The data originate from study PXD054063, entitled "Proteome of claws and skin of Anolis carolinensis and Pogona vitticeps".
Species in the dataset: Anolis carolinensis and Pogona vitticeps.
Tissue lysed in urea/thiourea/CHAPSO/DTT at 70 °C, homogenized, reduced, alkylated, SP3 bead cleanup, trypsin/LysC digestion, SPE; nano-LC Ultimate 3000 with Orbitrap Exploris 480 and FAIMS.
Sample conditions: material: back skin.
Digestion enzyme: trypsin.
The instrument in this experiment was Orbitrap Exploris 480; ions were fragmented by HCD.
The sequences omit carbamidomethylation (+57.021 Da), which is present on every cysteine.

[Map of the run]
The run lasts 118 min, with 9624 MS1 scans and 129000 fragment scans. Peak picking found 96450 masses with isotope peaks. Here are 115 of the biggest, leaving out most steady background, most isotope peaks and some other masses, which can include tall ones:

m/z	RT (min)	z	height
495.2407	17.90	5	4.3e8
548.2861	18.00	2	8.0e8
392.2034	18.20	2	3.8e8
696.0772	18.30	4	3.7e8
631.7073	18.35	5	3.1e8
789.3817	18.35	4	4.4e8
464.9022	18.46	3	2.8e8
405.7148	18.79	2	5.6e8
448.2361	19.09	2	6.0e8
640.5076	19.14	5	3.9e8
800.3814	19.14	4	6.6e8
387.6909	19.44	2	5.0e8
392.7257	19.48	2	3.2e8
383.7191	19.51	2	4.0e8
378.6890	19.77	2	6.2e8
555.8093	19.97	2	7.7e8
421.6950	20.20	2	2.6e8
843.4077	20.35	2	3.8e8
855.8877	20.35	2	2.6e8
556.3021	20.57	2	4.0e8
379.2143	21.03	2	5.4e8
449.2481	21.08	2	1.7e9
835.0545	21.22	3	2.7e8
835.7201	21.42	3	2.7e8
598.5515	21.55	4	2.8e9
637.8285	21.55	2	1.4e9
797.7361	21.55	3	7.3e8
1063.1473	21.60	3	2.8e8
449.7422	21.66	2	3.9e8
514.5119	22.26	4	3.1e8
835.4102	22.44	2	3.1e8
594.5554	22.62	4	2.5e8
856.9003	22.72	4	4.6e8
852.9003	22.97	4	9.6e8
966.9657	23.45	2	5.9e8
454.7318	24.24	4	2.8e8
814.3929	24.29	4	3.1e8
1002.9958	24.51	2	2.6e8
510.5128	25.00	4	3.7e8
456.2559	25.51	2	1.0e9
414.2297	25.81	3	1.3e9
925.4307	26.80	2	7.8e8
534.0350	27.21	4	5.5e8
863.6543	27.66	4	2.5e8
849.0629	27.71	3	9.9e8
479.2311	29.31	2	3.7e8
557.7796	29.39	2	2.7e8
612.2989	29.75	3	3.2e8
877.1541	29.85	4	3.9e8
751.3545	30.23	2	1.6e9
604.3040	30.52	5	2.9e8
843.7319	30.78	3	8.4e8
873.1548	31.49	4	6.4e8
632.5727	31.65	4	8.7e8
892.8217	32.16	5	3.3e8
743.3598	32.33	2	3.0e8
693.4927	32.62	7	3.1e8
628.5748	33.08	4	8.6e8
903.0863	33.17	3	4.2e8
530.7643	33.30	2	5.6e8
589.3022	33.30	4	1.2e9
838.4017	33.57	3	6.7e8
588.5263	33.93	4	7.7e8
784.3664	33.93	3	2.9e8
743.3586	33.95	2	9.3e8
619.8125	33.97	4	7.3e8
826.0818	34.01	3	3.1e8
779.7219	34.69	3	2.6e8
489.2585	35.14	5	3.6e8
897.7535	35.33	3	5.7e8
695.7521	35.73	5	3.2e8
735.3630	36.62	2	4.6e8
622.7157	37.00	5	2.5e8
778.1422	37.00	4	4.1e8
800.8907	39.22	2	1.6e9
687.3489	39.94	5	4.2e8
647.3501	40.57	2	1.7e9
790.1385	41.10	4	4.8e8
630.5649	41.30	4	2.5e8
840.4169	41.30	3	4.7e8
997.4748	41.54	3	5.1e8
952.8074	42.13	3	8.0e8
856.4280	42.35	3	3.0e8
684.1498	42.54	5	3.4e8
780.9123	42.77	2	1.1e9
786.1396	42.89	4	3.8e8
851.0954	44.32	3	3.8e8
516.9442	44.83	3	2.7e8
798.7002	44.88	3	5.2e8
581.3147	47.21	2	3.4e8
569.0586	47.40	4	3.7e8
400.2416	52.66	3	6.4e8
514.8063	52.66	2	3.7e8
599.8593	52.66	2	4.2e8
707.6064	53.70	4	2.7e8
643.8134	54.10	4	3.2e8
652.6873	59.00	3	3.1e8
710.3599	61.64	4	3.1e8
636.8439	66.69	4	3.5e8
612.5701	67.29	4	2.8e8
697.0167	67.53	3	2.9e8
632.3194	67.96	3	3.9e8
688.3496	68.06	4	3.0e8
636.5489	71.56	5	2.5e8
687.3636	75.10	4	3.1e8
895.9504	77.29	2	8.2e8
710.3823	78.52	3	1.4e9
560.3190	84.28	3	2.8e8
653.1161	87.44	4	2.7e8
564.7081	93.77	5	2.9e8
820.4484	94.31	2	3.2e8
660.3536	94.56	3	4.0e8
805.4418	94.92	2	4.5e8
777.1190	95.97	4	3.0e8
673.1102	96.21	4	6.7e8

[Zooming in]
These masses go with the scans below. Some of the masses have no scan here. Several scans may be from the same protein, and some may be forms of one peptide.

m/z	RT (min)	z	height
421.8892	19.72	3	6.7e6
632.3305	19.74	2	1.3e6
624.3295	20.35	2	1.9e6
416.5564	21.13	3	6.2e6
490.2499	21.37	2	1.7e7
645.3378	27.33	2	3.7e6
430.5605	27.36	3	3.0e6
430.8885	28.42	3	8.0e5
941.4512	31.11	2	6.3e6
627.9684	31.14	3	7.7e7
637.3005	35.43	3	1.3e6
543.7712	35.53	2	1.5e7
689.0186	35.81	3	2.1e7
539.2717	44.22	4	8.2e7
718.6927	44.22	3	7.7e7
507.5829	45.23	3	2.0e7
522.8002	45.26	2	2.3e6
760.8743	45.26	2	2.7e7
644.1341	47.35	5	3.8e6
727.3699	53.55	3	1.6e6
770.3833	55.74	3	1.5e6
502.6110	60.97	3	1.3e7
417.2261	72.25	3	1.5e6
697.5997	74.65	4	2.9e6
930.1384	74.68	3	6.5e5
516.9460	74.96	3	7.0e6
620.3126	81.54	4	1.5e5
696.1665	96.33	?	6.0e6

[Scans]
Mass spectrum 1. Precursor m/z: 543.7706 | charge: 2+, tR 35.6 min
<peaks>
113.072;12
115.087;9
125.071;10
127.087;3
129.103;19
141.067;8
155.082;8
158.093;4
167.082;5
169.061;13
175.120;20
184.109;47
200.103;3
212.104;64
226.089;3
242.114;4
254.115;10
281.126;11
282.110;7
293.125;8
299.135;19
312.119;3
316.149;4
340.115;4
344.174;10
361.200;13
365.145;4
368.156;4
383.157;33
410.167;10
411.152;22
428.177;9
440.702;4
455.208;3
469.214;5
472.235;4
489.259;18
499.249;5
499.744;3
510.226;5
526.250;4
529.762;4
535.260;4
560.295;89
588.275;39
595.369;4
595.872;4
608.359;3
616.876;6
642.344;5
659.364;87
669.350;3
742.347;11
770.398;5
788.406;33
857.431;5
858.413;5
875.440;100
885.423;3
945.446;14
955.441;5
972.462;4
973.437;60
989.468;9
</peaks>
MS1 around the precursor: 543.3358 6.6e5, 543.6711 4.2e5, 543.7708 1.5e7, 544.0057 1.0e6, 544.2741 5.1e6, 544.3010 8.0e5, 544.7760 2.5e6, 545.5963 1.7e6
Annotation:
158.093,y1-NH3
175.120,y1
184.109,a2
200.103,internal AQ
212.104,b2
281.126,b3-H2O
282.110,b3-NH3
299.135,b3
316.149,internal SEV
344.174,y2-NH3
361.200,y2
410.167,b4-H2O
411.152,b4-NH3
428.177,b4
472.235,y3-NH3
489.259,y3
510.226,b5-NH3
535.260,p-NH3^2
560.295,y4
642.344,y5-NH3
659.364,y5
770.398,y6-H2O
788.406,y6
857.431,y7-H2O
858.413,y7-NH3
875.440,y7
972.462,y8-NH3
Ranking:
- (+26)-ANSEVAQWR: fairly high, 85%
- another sequence or form: very low, 15%
Protein: Myosin-4-like (LOC110075058, A0ABM5FMB9)

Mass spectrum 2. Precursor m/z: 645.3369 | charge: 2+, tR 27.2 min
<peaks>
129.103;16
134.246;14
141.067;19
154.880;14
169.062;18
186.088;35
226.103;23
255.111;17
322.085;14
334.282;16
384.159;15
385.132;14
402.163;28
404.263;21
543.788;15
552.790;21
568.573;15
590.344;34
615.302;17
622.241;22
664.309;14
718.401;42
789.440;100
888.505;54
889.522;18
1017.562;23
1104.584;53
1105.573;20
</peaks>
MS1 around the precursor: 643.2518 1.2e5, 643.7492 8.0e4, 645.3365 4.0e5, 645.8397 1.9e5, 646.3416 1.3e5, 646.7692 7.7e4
Annotation:
129.103,y1-H2O
169.062,b2-NH3
186.088,b2
255.111,b3-H2O
402.163,b4
404.263,y3
543.788,y9-H2O^2
552.790,y9^2
590.344,y4
718.401,y5
789.440,y6
888.505,y7
1104.584,y9
Ranking:
- ANSEVAQWRTK: high, 99%
Protein: Myosin-4-like (LOC110075058, A0ABM5FMB9)

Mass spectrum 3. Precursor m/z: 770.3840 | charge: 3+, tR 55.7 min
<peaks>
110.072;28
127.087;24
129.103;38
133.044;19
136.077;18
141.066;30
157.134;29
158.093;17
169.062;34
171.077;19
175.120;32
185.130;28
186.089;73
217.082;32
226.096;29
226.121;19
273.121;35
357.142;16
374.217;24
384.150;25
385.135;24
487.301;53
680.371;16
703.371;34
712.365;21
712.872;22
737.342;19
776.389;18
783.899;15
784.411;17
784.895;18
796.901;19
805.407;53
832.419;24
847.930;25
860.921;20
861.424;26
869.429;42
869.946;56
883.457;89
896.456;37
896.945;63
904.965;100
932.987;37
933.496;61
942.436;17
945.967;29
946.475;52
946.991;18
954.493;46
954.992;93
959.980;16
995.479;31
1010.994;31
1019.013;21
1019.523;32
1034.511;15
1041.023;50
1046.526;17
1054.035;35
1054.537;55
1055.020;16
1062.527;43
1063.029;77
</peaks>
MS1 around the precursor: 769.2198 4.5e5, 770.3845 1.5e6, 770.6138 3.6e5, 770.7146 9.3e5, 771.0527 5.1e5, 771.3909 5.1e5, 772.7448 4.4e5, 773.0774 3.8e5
Annotation:
136.077,Y immonium
158.093,a2
169.062,b2-NH3
175.120,y1
186.089,b2
273.121,b3
384.150,b4-H2O
385.135,b4-NH3
487.301,y4
703.371,y6
712.365,y11^2
712.872,y11^2 M+1
796.901,y12-NH3^2
805.407,y12^2
832.419,y7
860.921,y13-NH3^2
861.424,y13-NH3^2 M+1
869.429,y13^2
896.456,y14-NH3^2
904.965,y14^2
945.967,y15-NH3^2
946.475,y15-NH3^2 M+1
954.493,y15^2
954.992,y15^2 M+1
995.479,y8
1019.013,y16^2
1019.523,y16^2 M+1
1062.527,y17^2
1063.029,y17^2 M+1
Ranking:
- ANSEVAQWRTK(carb)YETDAIQR: medium, 80%
- another sequence or form: very low, 20%
Protein: Myosin-4-like (LOC110075058, A0ABM5FMB9), if the peptide is right

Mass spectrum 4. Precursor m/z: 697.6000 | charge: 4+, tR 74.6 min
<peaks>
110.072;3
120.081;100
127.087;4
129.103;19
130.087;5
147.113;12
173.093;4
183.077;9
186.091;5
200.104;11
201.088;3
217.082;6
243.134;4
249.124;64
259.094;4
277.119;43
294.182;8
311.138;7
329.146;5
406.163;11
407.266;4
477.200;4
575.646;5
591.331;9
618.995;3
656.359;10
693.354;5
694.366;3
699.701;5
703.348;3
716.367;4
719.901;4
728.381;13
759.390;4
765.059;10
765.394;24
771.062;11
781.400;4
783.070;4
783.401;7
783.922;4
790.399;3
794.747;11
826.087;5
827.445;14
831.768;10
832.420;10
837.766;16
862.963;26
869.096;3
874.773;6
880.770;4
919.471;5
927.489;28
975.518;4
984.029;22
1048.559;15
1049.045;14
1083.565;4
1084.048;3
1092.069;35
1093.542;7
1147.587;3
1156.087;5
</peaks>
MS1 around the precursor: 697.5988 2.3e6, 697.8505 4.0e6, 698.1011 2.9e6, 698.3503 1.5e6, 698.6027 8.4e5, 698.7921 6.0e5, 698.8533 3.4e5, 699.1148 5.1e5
Annotation:
120.081,F immonium
129.103,y1-H2O
130.087,y1-NH3
147.113,y1
173.093,internal EA-CO
183.077,internal EA-H2O
200.104,internal AQ
201.088,internal EA
217.082,internal SE
243.134,internal EL
249.124,a2
259.094,internal EE
277.119,b2
294.182,y2
311.138,internal EAQ-H2O
329.146,internal EAQ
406.163,b3
407.266,y3
477.200,b4
575.646,y15^3
591.331,y10^2
656.359,y17^3
719.901,y12^2
728.381,y19^3
771.062,y20^3
783.922,y13^2
794.747,y21^3
827.445,y14^2
837.766,y22^3
862.963,y15^2
880.770,y23^3
927.489,y16^2
975.518,y17-NH3^2
984.029,y17^2
1048.559,y18^2
1083.565,y19-NH3^2
1092.069,y19^2
1147.587,y20-NH3^2
1156.087,y20^2
Ranking:
- FEEAQSELEASQKETRSLSTELFK: high, 98%
Protein: Myosin-4-like (LOC110075058, A0ABM5FMB9)

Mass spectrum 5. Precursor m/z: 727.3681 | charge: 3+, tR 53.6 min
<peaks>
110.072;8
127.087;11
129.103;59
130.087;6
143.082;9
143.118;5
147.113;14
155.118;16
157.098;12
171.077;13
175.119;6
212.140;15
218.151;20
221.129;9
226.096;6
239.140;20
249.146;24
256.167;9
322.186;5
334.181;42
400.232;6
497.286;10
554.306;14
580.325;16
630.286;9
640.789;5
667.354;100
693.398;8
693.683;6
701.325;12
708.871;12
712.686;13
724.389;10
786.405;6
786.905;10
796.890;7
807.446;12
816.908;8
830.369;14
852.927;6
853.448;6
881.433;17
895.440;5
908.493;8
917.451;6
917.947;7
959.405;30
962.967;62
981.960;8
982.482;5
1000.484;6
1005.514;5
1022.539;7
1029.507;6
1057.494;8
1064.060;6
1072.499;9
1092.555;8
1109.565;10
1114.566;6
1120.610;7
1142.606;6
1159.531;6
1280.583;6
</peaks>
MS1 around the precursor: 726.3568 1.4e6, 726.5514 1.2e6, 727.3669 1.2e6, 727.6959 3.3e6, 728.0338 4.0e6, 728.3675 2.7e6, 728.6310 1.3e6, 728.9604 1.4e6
Annotation:
129.103,y1-H2O
130.087,y1-NH3
147.113,y1
218.151,y2
239.140,b2-NH3
256.167,b2
708.871,y12^2
816.908,y14^2
852.927,b14^2
881.433,y15^2
917.451,b15^2
917.947,b15^2 M+1
962.967,y16^2
Ranking:
- (+26)-TKYETDAIQRTEELEEAK: medium, 70%
- another sequence or form: very low, 30%
Protein: Myosin-4-like (LOC110075058, A0ABM5FMB9), if the peptide is right

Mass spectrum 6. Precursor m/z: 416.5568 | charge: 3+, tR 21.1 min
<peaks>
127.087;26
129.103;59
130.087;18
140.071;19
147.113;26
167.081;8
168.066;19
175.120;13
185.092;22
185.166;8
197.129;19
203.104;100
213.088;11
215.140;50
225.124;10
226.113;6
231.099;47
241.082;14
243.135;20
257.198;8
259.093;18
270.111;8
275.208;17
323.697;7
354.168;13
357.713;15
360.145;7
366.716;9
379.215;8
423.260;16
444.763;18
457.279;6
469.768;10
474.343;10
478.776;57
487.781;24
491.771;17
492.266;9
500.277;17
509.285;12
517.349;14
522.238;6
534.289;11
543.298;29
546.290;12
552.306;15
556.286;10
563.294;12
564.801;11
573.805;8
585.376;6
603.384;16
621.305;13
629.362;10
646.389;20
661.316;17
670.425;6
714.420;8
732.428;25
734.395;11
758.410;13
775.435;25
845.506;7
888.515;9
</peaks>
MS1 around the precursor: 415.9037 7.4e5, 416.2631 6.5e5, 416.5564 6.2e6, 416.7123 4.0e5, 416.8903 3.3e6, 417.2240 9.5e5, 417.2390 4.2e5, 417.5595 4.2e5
Annotation: no assignments
Ranking: none found

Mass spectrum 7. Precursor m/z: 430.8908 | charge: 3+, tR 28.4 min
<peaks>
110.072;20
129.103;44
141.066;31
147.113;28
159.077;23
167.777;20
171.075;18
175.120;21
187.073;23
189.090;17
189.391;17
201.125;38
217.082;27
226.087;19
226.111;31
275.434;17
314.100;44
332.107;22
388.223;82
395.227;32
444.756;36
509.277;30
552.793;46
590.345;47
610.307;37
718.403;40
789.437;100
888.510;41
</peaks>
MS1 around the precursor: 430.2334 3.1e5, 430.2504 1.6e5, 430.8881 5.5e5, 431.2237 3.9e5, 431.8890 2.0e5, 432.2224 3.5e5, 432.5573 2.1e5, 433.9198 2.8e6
Compared with scan 2, the neutral mass is about 0.99 Da heavier. Recurring here: scan 2's y4, y5, y6, y7 and y9^2. Moved by the same mass: that scan's b2 to 187.073.
Annotation:
129.103,y1-H2O
147.113,y1
159.077,a2
187.073,b2
189.090,internal SE-CO
217.082,internal SE
395.227,y6^2
444.756,y7^2
509.277,y8^2
552.793,y9^2
590.345,y4
610.307,y10^2
718.403,y5
789.437,y6
888.510,y7
Ranking:
- AN(deam)SEVAQWRTK: fairly high, 90%
Protein: Myosin-4-like (LOC110075058, A0ABM5FMB9)

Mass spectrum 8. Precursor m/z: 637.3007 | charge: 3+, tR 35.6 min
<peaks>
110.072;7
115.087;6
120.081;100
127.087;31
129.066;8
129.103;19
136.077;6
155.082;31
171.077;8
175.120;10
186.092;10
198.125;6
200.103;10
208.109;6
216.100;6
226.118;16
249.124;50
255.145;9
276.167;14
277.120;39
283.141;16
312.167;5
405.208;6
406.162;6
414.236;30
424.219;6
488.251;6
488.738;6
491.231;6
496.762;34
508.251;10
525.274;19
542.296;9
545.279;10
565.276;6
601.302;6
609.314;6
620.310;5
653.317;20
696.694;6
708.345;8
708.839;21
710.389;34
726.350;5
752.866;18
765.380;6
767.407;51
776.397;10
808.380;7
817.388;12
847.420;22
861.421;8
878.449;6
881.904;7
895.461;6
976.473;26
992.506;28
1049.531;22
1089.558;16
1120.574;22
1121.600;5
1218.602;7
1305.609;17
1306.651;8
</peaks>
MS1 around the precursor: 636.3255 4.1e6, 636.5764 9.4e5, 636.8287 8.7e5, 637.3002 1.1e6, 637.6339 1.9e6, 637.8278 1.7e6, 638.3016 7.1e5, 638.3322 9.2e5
Compared with scan 4, this peptide measures about 877.49 Da lighter. Recurring here: that scan's b2 and b3. Shifted by that mass, divided by the ion's charge: that scan's y15^2 to 424.219 (y7^2 here), y16^2 to 488.738 (y8^2 here), y17^2 to 545.279 (y9^2 here), y19^2 to 653.317 (y11^2 here).
Annotation:
120.081,F immonium
175.120,y1
200.103,internal AQ
216.100,internal QS
249.124,a2
276.167,y2
277.120,b2
405.208,y3
406.162,b3
424.219,y7^2
488.738,y8^2
545.279,y9^2
653.317,y11^2
708.345,y12-H2O^2
708.839,y12-NH3^2
752.866,y13^2
776.397,y6
808.380,y14-H2O^2
817.388,y14^2
847.420,y7
881.904,y15^2
976.473,y8
1089.558,y9
1218.602,y10
1305.609,y11
Ranking:
- FEEAQSELEAS(fo)QKETR: fairly high, 85%
- another sequence or form: very low, 15%
Protein: Myosin-4-like (LOC110075058, A0ABM5FMB9)

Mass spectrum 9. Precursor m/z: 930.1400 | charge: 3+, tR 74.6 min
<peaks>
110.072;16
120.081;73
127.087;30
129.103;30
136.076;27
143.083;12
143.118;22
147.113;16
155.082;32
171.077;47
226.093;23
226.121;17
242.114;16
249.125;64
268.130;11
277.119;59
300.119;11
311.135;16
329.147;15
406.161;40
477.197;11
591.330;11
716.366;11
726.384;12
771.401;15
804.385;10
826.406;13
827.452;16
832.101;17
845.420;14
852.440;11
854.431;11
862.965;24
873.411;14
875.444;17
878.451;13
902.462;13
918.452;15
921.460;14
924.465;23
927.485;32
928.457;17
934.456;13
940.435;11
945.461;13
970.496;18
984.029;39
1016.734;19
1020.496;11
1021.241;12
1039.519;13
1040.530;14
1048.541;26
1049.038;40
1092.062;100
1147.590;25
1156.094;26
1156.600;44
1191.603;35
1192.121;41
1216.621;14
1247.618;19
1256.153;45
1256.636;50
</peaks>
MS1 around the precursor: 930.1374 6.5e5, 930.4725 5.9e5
Annotation:
120.081,F immonium
129.103,y1-H2O
147.113,y1
249.125,a2
277.119,b2
311.135,internal EAQ-H2O
329.147,internal EAQ
406.161,b3
477.197,b4
591.330,y10^2
827.452,y14^2
862.965,y15^2
927.485,y16^2
984.029,y17^2
1048.541,y18^2
1049.038,y18^2 M+1
1092.062,y19^2
1147.590,y20-NH3^2
1156.094,y20^2
1156.600,y20^2 M+1
1191.603,y21^2
1247.618,b22^2
1256.153,y22^2
Ranking:
- FEEAQSELEASQKETRSLSTELFK selected as M+1: fairly high, 90%
Protein: Myosin-4-like (LOC110075058, A0ABM5FMB9)

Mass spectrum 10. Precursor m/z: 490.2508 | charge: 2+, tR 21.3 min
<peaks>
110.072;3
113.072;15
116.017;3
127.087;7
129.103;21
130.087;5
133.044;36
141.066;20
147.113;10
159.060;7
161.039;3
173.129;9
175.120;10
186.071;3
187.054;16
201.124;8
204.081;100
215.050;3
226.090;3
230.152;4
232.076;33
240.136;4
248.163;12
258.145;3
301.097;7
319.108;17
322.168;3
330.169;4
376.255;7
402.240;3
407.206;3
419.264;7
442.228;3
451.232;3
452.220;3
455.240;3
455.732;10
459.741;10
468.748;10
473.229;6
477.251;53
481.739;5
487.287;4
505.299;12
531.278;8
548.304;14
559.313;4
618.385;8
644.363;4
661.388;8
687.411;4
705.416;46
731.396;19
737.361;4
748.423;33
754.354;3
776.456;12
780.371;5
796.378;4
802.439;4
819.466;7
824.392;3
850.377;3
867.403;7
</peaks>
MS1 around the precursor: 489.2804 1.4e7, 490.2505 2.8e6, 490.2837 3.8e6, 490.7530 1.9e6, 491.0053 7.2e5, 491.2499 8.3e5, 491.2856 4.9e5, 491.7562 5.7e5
Annotation:
129.103,y1-H2O
130.087,y1-NH3
133.044,a1
147.113,y1
173.129,internal SL-CO
201.124,internal SL
204.081,a2
230.152,y2-H2O
232.076,b2
248.163,y2
301.097,b3-H2O
319.108,b3
330.169,internal SLE
402.240,y3-NH3
419.264,y3
481.739,p-NH3^2
531.278,y4-NH3
548.304,y4
644.363,y5-NH3
661.388,y5
731.396,y6-NH3
748.423,y6
802.439,y7-NH3
819.466,y7
Ranking:
- CASLEK(carb)TK: fairly high, 90%
Protein: Myosin-4-like (LOC110075058, A0ABM5FMB9)

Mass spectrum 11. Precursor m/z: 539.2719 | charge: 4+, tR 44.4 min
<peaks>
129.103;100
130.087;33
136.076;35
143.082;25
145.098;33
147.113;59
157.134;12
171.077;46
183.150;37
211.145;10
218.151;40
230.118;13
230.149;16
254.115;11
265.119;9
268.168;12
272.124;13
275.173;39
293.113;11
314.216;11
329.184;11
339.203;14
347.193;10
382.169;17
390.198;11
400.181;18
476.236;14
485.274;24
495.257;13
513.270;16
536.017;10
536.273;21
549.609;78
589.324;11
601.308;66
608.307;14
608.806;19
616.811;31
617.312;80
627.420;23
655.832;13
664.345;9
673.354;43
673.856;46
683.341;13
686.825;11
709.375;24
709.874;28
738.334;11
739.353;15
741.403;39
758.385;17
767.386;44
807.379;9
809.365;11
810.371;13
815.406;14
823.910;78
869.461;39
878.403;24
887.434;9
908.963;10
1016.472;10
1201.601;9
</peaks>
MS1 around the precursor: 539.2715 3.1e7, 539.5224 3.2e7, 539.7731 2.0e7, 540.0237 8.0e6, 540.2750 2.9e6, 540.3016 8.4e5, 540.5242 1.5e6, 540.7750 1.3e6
Annotation:
129.103,y1-H2O
130.087,y1-NH3
136.076,Y immonium
147.113,y1
218.151,y2
230.149,b2
329.184,y3-H2O
347.193,y3
476.236,y4
589.324,y5
616.811,y10^2
664.345,y11-H2O^2
673.354,y11^2
673.856,y11^2 M+1
738.334,b6
809.365,b7
Ranking:
- TKYETDAIQRTEELEEAK: high, 99%
Protein: Myosin-4-like (LOC110075058, A0ABM5FMB9)

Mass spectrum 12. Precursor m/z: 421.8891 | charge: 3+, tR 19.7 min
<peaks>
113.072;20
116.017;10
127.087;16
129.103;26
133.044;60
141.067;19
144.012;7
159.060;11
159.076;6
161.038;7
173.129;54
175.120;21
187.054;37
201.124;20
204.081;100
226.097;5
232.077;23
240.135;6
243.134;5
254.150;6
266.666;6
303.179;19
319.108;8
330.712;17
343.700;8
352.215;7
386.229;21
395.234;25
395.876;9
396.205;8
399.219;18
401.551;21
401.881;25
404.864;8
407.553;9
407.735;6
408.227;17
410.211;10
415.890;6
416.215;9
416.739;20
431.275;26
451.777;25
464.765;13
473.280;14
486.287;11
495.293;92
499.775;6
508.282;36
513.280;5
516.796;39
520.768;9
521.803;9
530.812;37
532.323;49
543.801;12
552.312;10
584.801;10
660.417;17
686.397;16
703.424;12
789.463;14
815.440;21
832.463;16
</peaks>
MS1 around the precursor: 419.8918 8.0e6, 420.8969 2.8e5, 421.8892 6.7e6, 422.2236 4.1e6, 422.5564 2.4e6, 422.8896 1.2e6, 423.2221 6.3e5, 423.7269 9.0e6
Against scan 10, this peptide measures about 284.16 Da heavier. Shared peaks include scan 10's b2 and b3. Moved by the same mass: that scan's y1 to 431.275 (y3 here), y2 to 532.323 (y4 here), y3 to 703.424 (y5 here), y4 to 832.463 (y6 here).
Annotation:
133.044,a1
141.067,internal AS-H2O
159.076,internal AS
173.129,internal SL-CO
175.120,y1
201.124,internal SL
204.081,a2
232.077,b2
243.134,internal LE
266.666,y4^2
303.179,y2
319.108,b3
343.700,y5-NH3^2
352.215,y5^2
407.735,y6-H2O^2
408.227,y6-NH3^2
415.890,p-H2O^3
416.215,p-NH3^3
416.739,y6^2
431.275,y3
464.765,y7-NH3^2
473.280,y7^2
508.282,y8-NH3^2
516.796,y8^2
532.323,y4
543.801,y9-NH3^2
552.312,y9^2
686.397,y5-NH3
703.424,y5
815.440,y6-NH3
832.463,y6
Ranking:
- CASLEK(carb)TKQR: fairly high, 85%
- another sequence or form: very low, 15%
Protein: Myosin-4-like (LOC110075058, A0ABM5FMB9)

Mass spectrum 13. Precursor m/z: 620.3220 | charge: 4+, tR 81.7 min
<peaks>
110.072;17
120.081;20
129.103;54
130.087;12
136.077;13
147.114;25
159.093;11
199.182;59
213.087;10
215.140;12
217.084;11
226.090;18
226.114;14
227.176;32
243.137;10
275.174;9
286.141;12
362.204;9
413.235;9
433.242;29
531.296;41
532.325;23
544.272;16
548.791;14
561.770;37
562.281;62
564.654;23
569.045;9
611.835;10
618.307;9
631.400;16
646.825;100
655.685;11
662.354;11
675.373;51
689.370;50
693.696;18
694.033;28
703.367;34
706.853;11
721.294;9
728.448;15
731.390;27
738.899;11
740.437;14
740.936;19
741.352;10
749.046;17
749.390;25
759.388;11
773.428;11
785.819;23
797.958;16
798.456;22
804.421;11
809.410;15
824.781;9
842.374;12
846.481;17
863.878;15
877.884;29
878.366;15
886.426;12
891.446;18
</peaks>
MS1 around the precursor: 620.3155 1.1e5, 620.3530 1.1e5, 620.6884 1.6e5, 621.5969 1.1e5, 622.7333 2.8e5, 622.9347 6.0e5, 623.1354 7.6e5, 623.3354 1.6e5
Annotation:
120.081,F immonium
129.103,y1-H2O
130.087,y1-NH3
147.114,y1
159.093,W immonium
199.182,a2
227.176,b2
275.174,y2
362.204,y3
413.235,b4
433.242,y4
532.325,internal KQKF
544.272,y5-H2O
562.281,y5
675.373,y6
804.421,y7
891.446,y8
Ranking:
- ILADWKQKFEEAQSELEASQK: high, 99%
Protein: Myosin-4-like (LOC110075058, A0ABM5FMB9)

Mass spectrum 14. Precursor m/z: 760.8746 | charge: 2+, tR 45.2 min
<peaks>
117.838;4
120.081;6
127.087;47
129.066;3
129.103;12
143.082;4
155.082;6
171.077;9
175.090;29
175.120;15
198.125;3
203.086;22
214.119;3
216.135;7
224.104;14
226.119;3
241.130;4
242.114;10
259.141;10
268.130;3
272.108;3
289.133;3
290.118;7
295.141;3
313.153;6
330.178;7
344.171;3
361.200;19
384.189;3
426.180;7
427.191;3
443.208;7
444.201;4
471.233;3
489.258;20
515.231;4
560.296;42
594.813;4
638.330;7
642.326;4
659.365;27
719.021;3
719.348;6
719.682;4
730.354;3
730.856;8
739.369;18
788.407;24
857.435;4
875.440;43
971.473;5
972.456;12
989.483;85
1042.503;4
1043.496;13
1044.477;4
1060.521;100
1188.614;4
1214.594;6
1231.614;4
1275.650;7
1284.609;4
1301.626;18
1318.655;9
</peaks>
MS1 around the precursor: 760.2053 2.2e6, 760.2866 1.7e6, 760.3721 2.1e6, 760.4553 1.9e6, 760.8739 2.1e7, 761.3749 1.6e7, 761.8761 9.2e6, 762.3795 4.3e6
Against scan 1, the neutral mass is about 434.21 Da heavier. Shared peaks include that scan's y1, y2, y3, y4, y5, y6 and y7.
Annotation:
175.090,a2
175.120,y1
203.086,b2
241.130,internal SK(carb)-H2O
259.141,internal SK(carb)
272.108,b3-H2O
290.118,b3
330.178,internal SK(carb)A
344.171,y2-NH3
361.200,y2
443.208,b4-H2O
489.258,y3
515.231,b5-NH3
560.296,y4
659.365,y5
788.407,y6
857.435,y7-H2O
875.440,y7
971.473,y8-H2O
972.456,y8-NH3
989.483,y8
1042.503,y9-H2O
1043.496,y9-NH3
1060.521,y9
1214.594,y10-NH3
1231.614,y10
1301.626,y11-NH3
1318.655,y11
Ranking:
- AMSK(carb)ANSEVAQWR: fairly high, 90%
Protein: Myosin-4-like (LOC110075058, A0ABM5FMB9)

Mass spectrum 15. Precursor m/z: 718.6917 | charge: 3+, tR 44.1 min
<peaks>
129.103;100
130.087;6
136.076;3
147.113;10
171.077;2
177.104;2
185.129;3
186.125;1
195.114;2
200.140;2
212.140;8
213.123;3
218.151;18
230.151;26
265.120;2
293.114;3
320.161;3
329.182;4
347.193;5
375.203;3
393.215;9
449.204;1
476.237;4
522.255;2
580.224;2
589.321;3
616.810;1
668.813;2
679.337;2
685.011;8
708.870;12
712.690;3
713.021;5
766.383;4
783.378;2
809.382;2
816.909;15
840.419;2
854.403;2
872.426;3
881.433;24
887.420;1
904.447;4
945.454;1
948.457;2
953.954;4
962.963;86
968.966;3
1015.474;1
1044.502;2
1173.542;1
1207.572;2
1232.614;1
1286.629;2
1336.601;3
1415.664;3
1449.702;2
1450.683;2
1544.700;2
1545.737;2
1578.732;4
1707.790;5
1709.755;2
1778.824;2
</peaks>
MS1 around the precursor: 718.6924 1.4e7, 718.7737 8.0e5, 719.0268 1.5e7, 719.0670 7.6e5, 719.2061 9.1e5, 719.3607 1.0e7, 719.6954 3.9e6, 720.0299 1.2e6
Same neutral mass as scan 11, at another charge and at about the same time. Shared peaks include scan 11's b2, y1, y2, y3, y4, y5 and y10^2.
Annotation:
129.103,y1-H2O
130.087,y1-NH3
136.076,Y immonium
147.113,y1
185.129,internal AI
200.140,y2-H2O
212.140,b2-H2O
213.123,b2-NH3
218.151,y2
230.151,b2
265.120,internal YE-CO
293.114,internal YE
329.182,y3-H2O
347.193,y3
375.203,b3-H2O
393.215,b3
476.237,y4
522.255,b4
589.321,y5
616.810,y10^2
685.011,y17^3
708.870,y12^2
712.690,p-H2O^3
713.021,p-NH3^3
766.383,y13^2
783.378,b13^2
816.909,y14^2
872.426,y15-H2O^2
881.433,y15^2
904.447,b15^2
948.457,y8
953.954,y16-H2O^2
962.963,y16^2
968.966,b16^2
1232.614,y10
Ranking:
- TKYETDAIQRTEELEEAK: high, 99%
Protein: Myosin-4-like (LOC110075058, A0ABM5FMB9)

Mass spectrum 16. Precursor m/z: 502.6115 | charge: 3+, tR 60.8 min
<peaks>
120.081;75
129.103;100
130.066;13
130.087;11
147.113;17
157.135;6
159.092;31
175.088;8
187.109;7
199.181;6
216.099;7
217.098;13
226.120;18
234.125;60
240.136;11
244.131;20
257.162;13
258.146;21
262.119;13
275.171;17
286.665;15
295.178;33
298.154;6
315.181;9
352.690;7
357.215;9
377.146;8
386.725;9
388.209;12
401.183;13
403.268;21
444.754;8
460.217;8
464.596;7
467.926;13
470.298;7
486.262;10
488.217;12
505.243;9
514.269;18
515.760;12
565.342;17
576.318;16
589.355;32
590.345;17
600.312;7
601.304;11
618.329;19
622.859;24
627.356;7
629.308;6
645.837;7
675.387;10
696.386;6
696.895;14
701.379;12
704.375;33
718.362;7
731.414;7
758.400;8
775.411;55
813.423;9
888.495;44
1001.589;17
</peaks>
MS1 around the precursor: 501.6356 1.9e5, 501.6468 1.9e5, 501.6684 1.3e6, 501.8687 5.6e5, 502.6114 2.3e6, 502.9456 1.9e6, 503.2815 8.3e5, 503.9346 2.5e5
Annotation:
120.081,F immonium
129.103,y1-H2O
130.087,y1-NH3
147.113,y1
159.092,W immonium
234.125,a2
244.131,internal DK
257.162,y2-H2O
258.146,y2-NH3
262.119,b2
275.171,y2
286.665,y4-NH3^2
295.178,y4^2
315.181,internal WK
352.690,y5^2
357.215,internal DKI
377.146,b3
388.209,y6^2
403.268,y3
444.754,y7^2
464.596,y11^3
470.298,internal DKIL
488.217,b4-NH3
505.243,b4
565.342,y9^2
589.355,y4
600.312,b5-H2O
601.304,b5-NH3
618.329,b5
622.859,y10^2
696.386,y11^2
704.375,y5
731.414,b6
775.411,y6
888.495,y7
1001.589,y8
Ranking:
- NFDKILADWKQK: high, 99%
Protein: Myosin-4-like (LOC110075058, A0ABM5FMB9)

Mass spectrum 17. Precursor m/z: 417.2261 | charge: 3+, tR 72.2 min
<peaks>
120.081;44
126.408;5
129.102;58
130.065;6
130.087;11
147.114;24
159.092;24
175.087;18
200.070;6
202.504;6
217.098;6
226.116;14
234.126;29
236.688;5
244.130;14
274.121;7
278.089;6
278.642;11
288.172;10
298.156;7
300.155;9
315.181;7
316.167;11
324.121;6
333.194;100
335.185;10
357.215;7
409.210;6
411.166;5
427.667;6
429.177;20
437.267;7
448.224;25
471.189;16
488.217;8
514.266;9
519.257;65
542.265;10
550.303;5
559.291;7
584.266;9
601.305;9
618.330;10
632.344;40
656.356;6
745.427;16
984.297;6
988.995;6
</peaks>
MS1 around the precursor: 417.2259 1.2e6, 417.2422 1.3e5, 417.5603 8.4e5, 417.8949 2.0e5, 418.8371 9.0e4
Compared with scan 16, the neutral mass is about 256.16 Da lighter. The peaks in common include that scan's b5 and y1. Moved by the same mass: scan 16's y4 to 333.194 (y2 here), y5 to 448.224 (y3 here), y6 to 519.257 (y4 here), y7 to 632.344 (y5 here), y8 to 745.427 (y6 here).
Annotation:
120.081,F immonium
129.102,y1-H2O
130.087,y1-NH3
147.114,y1
159.092,W immonium
234.126,a2
244.130,internal DK
300.155,internal LAD
315.181,y2-H2O
316.167,y2-NH3
333.194,y2
357.215,internal DKI
437.267,y7^2
448.224,y3
488.217,b4-NH3
519.257,y4
601.305,b5-NH3
618.330,b5
632.344,y5
745.427,y6
Ranking:
- NFDKILADWK: high, 99%
Protein: Myosin-4-like (LOC110075058, A0ABM5FMB9)

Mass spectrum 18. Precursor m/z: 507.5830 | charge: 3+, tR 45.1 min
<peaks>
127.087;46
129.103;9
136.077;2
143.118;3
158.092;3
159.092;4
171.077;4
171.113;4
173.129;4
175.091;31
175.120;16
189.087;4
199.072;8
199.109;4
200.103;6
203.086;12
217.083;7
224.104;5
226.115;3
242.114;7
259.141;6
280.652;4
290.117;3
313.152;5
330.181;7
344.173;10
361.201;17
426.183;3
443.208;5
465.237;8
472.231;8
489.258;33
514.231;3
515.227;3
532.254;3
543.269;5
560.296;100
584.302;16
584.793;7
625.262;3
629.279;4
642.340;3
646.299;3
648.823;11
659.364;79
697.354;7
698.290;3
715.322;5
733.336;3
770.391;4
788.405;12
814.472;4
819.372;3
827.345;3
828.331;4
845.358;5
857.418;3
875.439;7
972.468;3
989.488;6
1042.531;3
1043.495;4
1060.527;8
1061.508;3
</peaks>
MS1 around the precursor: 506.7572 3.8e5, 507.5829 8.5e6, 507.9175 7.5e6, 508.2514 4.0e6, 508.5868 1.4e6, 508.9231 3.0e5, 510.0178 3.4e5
The same neutral mass as scan 14, in a different charge state and at about the same time. The peaks in common include scan 14's y2, y3, y4, y5, y6, y7, y8 and y9.
Annotation:
143.118,internal VA-CO
158.092,y1-NH3
159.092,W immonium
171.113,internal VA
175.091,a2
175.120,y1
189.087,internal SE-CO
199.072,internal SE-H2O
200.103,internal AQ
203.086,b2
217.083,internal SE
259.141,internal SK(carb)
280.652,y4^2
290.117,b3
330.181,y5^2
344.173,y2-NH3
361.201,y2
443.208,b4-H2O
472.231,y3-NH3
489.258,y3
515.227,b5-NH3
532.254,b5
543.269,y4-NH3
560.296,y4
629.279,b6-NH3
642.340,y5-NH3
646.299,b6
659.364,y5
715.322,b7-H2O
733.336,b7
770.391,y6-H2O
788.405,y6
845.358,b8-NH3
857.418,y7-H2O
875.439,y7
972.468,y8-NH3
989.488,y8
1043.495,y9-NH3
1060.527,y9
Ranking:
- AMSK(carb)ANSEVAQWR: fairly high, 90%
Protein: Myosin-4-like (LOC110075058, A0ABM5FMB9)

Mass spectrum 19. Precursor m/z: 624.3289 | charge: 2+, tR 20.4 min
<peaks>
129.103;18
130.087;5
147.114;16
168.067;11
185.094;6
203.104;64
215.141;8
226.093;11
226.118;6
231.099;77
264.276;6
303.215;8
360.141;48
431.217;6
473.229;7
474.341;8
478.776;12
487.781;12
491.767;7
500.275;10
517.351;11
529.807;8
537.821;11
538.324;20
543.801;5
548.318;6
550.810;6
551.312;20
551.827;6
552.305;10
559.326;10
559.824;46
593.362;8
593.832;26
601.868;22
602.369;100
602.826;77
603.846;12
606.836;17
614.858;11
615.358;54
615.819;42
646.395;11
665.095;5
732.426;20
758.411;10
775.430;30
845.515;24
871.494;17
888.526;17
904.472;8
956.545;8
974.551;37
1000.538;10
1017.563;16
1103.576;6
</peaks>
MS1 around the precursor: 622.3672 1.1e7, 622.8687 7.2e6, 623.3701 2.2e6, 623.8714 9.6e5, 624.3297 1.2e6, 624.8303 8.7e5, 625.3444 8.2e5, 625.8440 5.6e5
Annotation:
129.103,y1-H2O
130.087,y1-NH3
147.114,y1
203.104,a2
231.099,b2
360.141,b3
473.229,b4
500.275,y8-H2O^2
517.351,y4
615.819,p-NH3^2
646.395,y5
758.411,y6-NH3
775.430,y6
871.494,y7-NH3
888.526,y7
1000.538,y8-NH3
1017.563,y8
Ranking:
- TEELEEAK(carb)KK: low, 55%
- TEELEEAKK(carb)K: very low, 30%
Positional isomers that this scan does not fully resolve.
Protein: Myosin-4-like (LOC110075058, A0ABM5FMB9)

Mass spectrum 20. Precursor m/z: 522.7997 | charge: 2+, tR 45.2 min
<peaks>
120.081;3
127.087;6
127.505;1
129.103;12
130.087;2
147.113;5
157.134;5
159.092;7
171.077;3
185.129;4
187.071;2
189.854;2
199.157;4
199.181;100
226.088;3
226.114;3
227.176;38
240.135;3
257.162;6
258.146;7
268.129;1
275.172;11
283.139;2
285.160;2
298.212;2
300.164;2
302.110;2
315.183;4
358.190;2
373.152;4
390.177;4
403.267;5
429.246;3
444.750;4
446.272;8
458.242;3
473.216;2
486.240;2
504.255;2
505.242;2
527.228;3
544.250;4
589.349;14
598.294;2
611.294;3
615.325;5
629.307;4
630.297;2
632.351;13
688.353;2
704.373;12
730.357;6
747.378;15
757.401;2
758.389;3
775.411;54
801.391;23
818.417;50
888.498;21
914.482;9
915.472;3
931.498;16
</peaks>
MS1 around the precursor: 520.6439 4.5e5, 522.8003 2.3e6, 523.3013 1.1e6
Compared with scan 13, this peptide measures about 1433.67 Da lighter. Shared peaks include scan 13's b2, y1 and y2.
Annotation:
129.103,y1-H2O
130.087,y1-NH3
147.113,y1
157.134,internal LA-CO
159.092,W immonium
185.129,internal LA
187.071,internal AD
199.181,a2
227.176,b2
257.162,y2-H2O
258.146,y2-NH3
275.172,y2
298.212,b3
358.190,internal WK(carb)
373.152,internal ADW
429.246,y3-NH3
446.272,y3
473.216,internal DWK(carb)
544.250,internal ADWK(carb)
615.325,y4-NH3
632.351,y4
730.357,y5-NH3
747.378,y5
801.391,y6-NH3
818.417,y6
914.482,y7-NH3
931.498,y7
Ranking:
- ILADWK(carb)QK: fairly high, 90%
Protein: Myosin-4-like (LOC110075058, A0ABM5FMB9)

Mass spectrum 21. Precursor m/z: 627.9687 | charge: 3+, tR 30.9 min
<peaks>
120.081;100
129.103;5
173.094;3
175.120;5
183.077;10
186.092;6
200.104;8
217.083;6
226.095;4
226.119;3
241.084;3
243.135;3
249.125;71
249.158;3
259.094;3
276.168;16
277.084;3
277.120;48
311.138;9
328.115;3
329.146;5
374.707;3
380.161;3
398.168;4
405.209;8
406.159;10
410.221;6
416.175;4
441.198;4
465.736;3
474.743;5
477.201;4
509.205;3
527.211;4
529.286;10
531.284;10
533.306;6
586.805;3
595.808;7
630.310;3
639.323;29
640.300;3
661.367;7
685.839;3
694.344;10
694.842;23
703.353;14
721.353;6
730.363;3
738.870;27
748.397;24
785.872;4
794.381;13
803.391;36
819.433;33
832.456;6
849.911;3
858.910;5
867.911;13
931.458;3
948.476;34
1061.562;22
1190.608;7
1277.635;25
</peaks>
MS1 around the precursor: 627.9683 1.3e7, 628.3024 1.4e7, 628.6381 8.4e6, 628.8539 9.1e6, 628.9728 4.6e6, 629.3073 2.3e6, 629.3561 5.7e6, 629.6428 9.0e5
Relative to scan 8, this peptide measures about 28.00 Da lighter. Shared peaks include that scan's b2, b3, y1, y2 and y3. Moved by the same mass, divided by the ion's charge: scan 8's y6 to 748.397, y7 to 819.433, y7^2 to 410.221, y8 to 948.476, y8^2 to 474.743.
Annotation:
120.081,F immonium
175.120,y1
200.104,internal AQ
217.083,internal SE
241.084,internal EE-H2O
243.135,internal EL
249.125,a2
259.094,internal EE
276.168,y2
277.120,b2
311.138,internal EAQ-H2O
329.146,internal EAQ
374.707,y6^2
405.209,y3
406.159,b3
410.221,y7^2
465.736,y8-H2O^2
474.743,y8^2
477.201,b4
531.284,y9^2
533.306,y4
586.805,y10-H2O^2
595.808,y10^2
630.310,y11-H2O^2
639.323,y11^2
661.367,y5
694.344,y12-H2O^2
694.842,y12-NH3^2
703.353,y12^2
730.363,y13-NH3^2
738.870,y13^2
748.397,y6
794.381,y14-H2O^2
803.391,y14^2
819.433,y7
858.910,y15-H2O^2
867.911,y15^2
931.458,y8-NH3
948.476,y8
1061.562,y9
1190.608,y10
1277.635,y11
Ranking:
- FEEAQSELEASQKETR: high, 99%
Protein: Myosin-4-like (LOC110075058, A0ABM5FMB9)

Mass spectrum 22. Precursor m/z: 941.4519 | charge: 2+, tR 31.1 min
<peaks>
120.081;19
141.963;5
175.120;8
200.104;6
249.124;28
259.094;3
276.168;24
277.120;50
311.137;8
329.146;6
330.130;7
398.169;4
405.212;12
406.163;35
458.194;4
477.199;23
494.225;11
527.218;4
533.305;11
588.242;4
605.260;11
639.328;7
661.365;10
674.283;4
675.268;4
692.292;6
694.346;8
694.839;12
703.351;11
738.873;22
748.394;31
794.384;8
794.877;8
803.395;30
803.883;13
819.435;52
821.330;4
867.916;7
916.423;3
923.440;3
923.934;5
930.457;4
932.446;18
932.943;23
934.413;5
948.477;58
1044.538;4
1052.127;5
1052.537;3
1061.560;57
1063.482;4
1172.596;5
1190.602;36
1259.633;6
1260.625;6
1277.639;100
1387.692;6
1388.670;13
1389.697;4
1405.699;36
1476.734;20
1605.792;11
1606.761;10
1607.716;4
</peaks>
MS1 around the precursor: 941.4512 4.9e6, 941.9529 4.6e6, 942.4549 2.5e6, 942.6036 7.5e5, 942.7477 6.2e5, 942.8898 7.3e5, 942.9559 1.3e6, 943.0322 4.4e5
The same neutral mass as scan 21, in a different charge state and at about the same time. Shared peaks include scan 21's y9, y10, y11, y11^2, y12^2, y13^2, y14^2 and y15^2.
Annotation:
120.081,F immonium
175.120,y1
200.104,internal AQ
249.124,a2
259.094,internal EE
276.168,y2
277.120,b2
311.137,internal EAQ-H2O
329.146,internal EAQ
330.130,internal EEA
405.212,y3
406.163,b3
458.194,internal EEAQ
477.199,b4
533.305,y4
605.260,b5
639.328,y11^2
661.365,y5
674.283,b6-H2O
675.268,b6-NH3
692.292,b6
694.346,y12-H2O^2
694.839,y12-NH3^2
703.351,y12^2
738.873,y13^2
748.394,y6
794.384,y14-H2O^2
794.877,y14-NH3^2
803.395,y14^2
819.435,y7
821.330,b7
867.916,y15^2
930.457,y8-H2O
932.446,p-H2O^2
932.943,p-NH3^2
934.413,b8
948.477,y8
1044.538,y9-NH3
1061.560,y9
1172.596,y10-H2O
1190.602,y10
1259.633,y11-H2O
1260.625,y11-NH3
1277.639,y11
1387.692,y12-H2O
1388.670,y12-NH3
1405.699,y12
1476.734,y13
1605.792,y14
Ranking:
- FEEAQSELEASQKETR: high, 99%
Protein: Myosin-4-like (LOC110075058, A0ABM5FMB9)

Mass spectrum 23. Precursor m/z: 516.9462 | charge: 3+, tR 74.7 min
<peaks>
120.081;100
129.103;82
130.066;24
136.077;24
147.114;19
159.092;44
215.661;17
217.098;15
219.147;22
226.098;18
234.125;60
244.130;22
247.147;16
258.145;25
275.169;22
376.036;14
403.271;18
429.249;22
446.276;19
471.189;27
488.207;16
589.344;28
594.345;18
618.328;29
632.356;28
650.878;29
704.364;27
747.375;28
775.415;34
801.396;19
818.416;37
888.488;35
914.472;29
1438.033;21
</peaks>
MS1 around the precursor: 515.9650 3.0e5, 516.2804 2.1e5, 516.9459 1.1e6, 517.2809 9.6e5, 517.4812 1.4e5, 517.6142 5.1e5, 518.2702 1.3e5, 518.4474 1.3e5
Against scan 16, the neutral mass is about 43.00 Da heavier. The peaks in common include scan 16's b5, y1 and y2. Moved by the same mass: that scan's y3 to 446.276, y4 to 632.356, y5 to 747.375, y6 to 818.416.
Annotation:
120.081,F immonium
129.103,y1-H2O
147.114,y1
159.092,W immonium
234.125,a2
244.130,internal DK
258.145,y2-NH3
275.169,y2
429.249,y3-NH3
446.276,y3
488.207,b4-NH3
618.328,b5
632.356,y4
747.375,y5
801.396,y6-NH3
818.416,y6
914.472,y7-NH3
Ranking:
- NFDKILADWK(carb)QK: fairly high, 90%
Protein: Myosin-4-like (LOC110075058, A0ABM5FMB9)

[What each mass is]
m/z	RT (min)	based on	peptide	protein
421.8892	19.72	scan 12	CASLEK(carb)TKQR	Myosin-4-like (A0ABM5FMB9)
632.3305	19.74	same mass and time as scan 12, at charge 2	CASLEK(carb)TKQR	Myosin-4-like (A0ABM5FMB9)
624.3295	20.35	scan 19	TEELEEAK(carb)KK (site uncertain)	Myosin-4-like (A0ABM5FMB9)
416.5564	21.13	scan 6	not assigned	-
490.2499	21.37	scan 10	CASLEK(carb)TK	Myosin-4-like (A0ABM5FMB9)
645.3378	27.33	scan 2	ANSEVAQWRTK	Myosin-4-like (A0ABM5FMB9)
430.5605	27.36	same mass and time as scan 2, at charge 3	ANSEVAQWRTK	Myosin-4-like (A0ABM5FMB9)
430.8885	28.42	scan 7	AN(deam)SEVAQWRTK	Myosin-4-like (A0ABM5FMB9)
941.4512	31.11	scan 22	FEEAQSELEASQKETR	Myosin-4-like (A0ABM5FMB9)
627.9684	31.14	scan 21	FEEAQSELEASQKETR	Myosin-4-like (A0ABM5FMB9)
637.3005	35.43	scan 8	FEEAQSELEAS(fo)QKETR	Myosin-4-like (A0ABM5FMB9)
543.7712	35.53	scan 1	(+26)-ANSEVAQWR	Myosin-4-like (A0ABM5FMB9)
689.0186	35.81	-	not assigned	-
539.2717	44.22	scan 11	TKYETDAIQRTEELEEAK	Myosin-4-like (A0ABM5FMB9)
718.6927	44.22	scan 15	TKYETDAIQRTEELEEAK	Myosin-4-like (A0ABM5FMB9)
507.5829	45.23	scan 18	AMSK(carb)ANSEVAQWR	Myosin-4-like (A0ABM5FMB9)
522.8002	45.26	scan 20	ILADWK(carb)QK	Myosin-4-like (A0ABM5FMB9)
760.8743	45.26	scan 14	AMSK(carb)ANSEVAQWR	Myosin-4-like (A0ABM5FMB9)
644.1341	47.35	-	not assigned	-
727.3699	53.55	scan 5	(+26)-TKYETDAIQRTEELEEAK (uncertain)	Myosin-4-like (A0ABM5FMB9), if the peptide is right
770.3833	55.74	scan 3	ANSEVAQWRTK(carb)YETDAIQR (uncertain)	Myosin-4-like (A0ABM5FMB9), if the peptide is right
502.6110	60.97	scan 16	NFDKILADWKQK	Myosin-4-like (A0ABM5FMB9)
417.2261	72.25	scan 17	NFDKILADWK	Myosin-4-like (A0ABM5FMB9)
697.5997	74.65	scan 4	FEEAQSELEASQKETRSLSTELFK	Myosin-4-like (A0ABM5FMB9)
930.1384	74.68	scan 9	FEEAQSELEASQKETRSLSTELFK selected as M+1	Myosin-4-like (A0ABM5FMB9)
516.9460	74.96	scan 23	NFDKILADWK(carb)QK	Myosin-4-like (A0ABM5FMB9)
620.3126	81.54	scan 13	ILADWKQKFEEAQSELEASQK	Myosin-4-like (A0ABM5FMB9)
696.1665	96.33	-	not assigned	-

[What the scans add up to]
- Scans 1, 2, 4, 7, 8, 9, 10, 11, 12, 13, 14, 15, 16, 17, 18, 19, 20, 21, 22 and 23: 13 peptides of Myosin-4-like (LOC110075058, A0ABM5FMB9). These scans cover residues 1361-1393, 1412-1421 and 1449-1484 of its 1936 residues. Scans 3 and 5 may belong here too.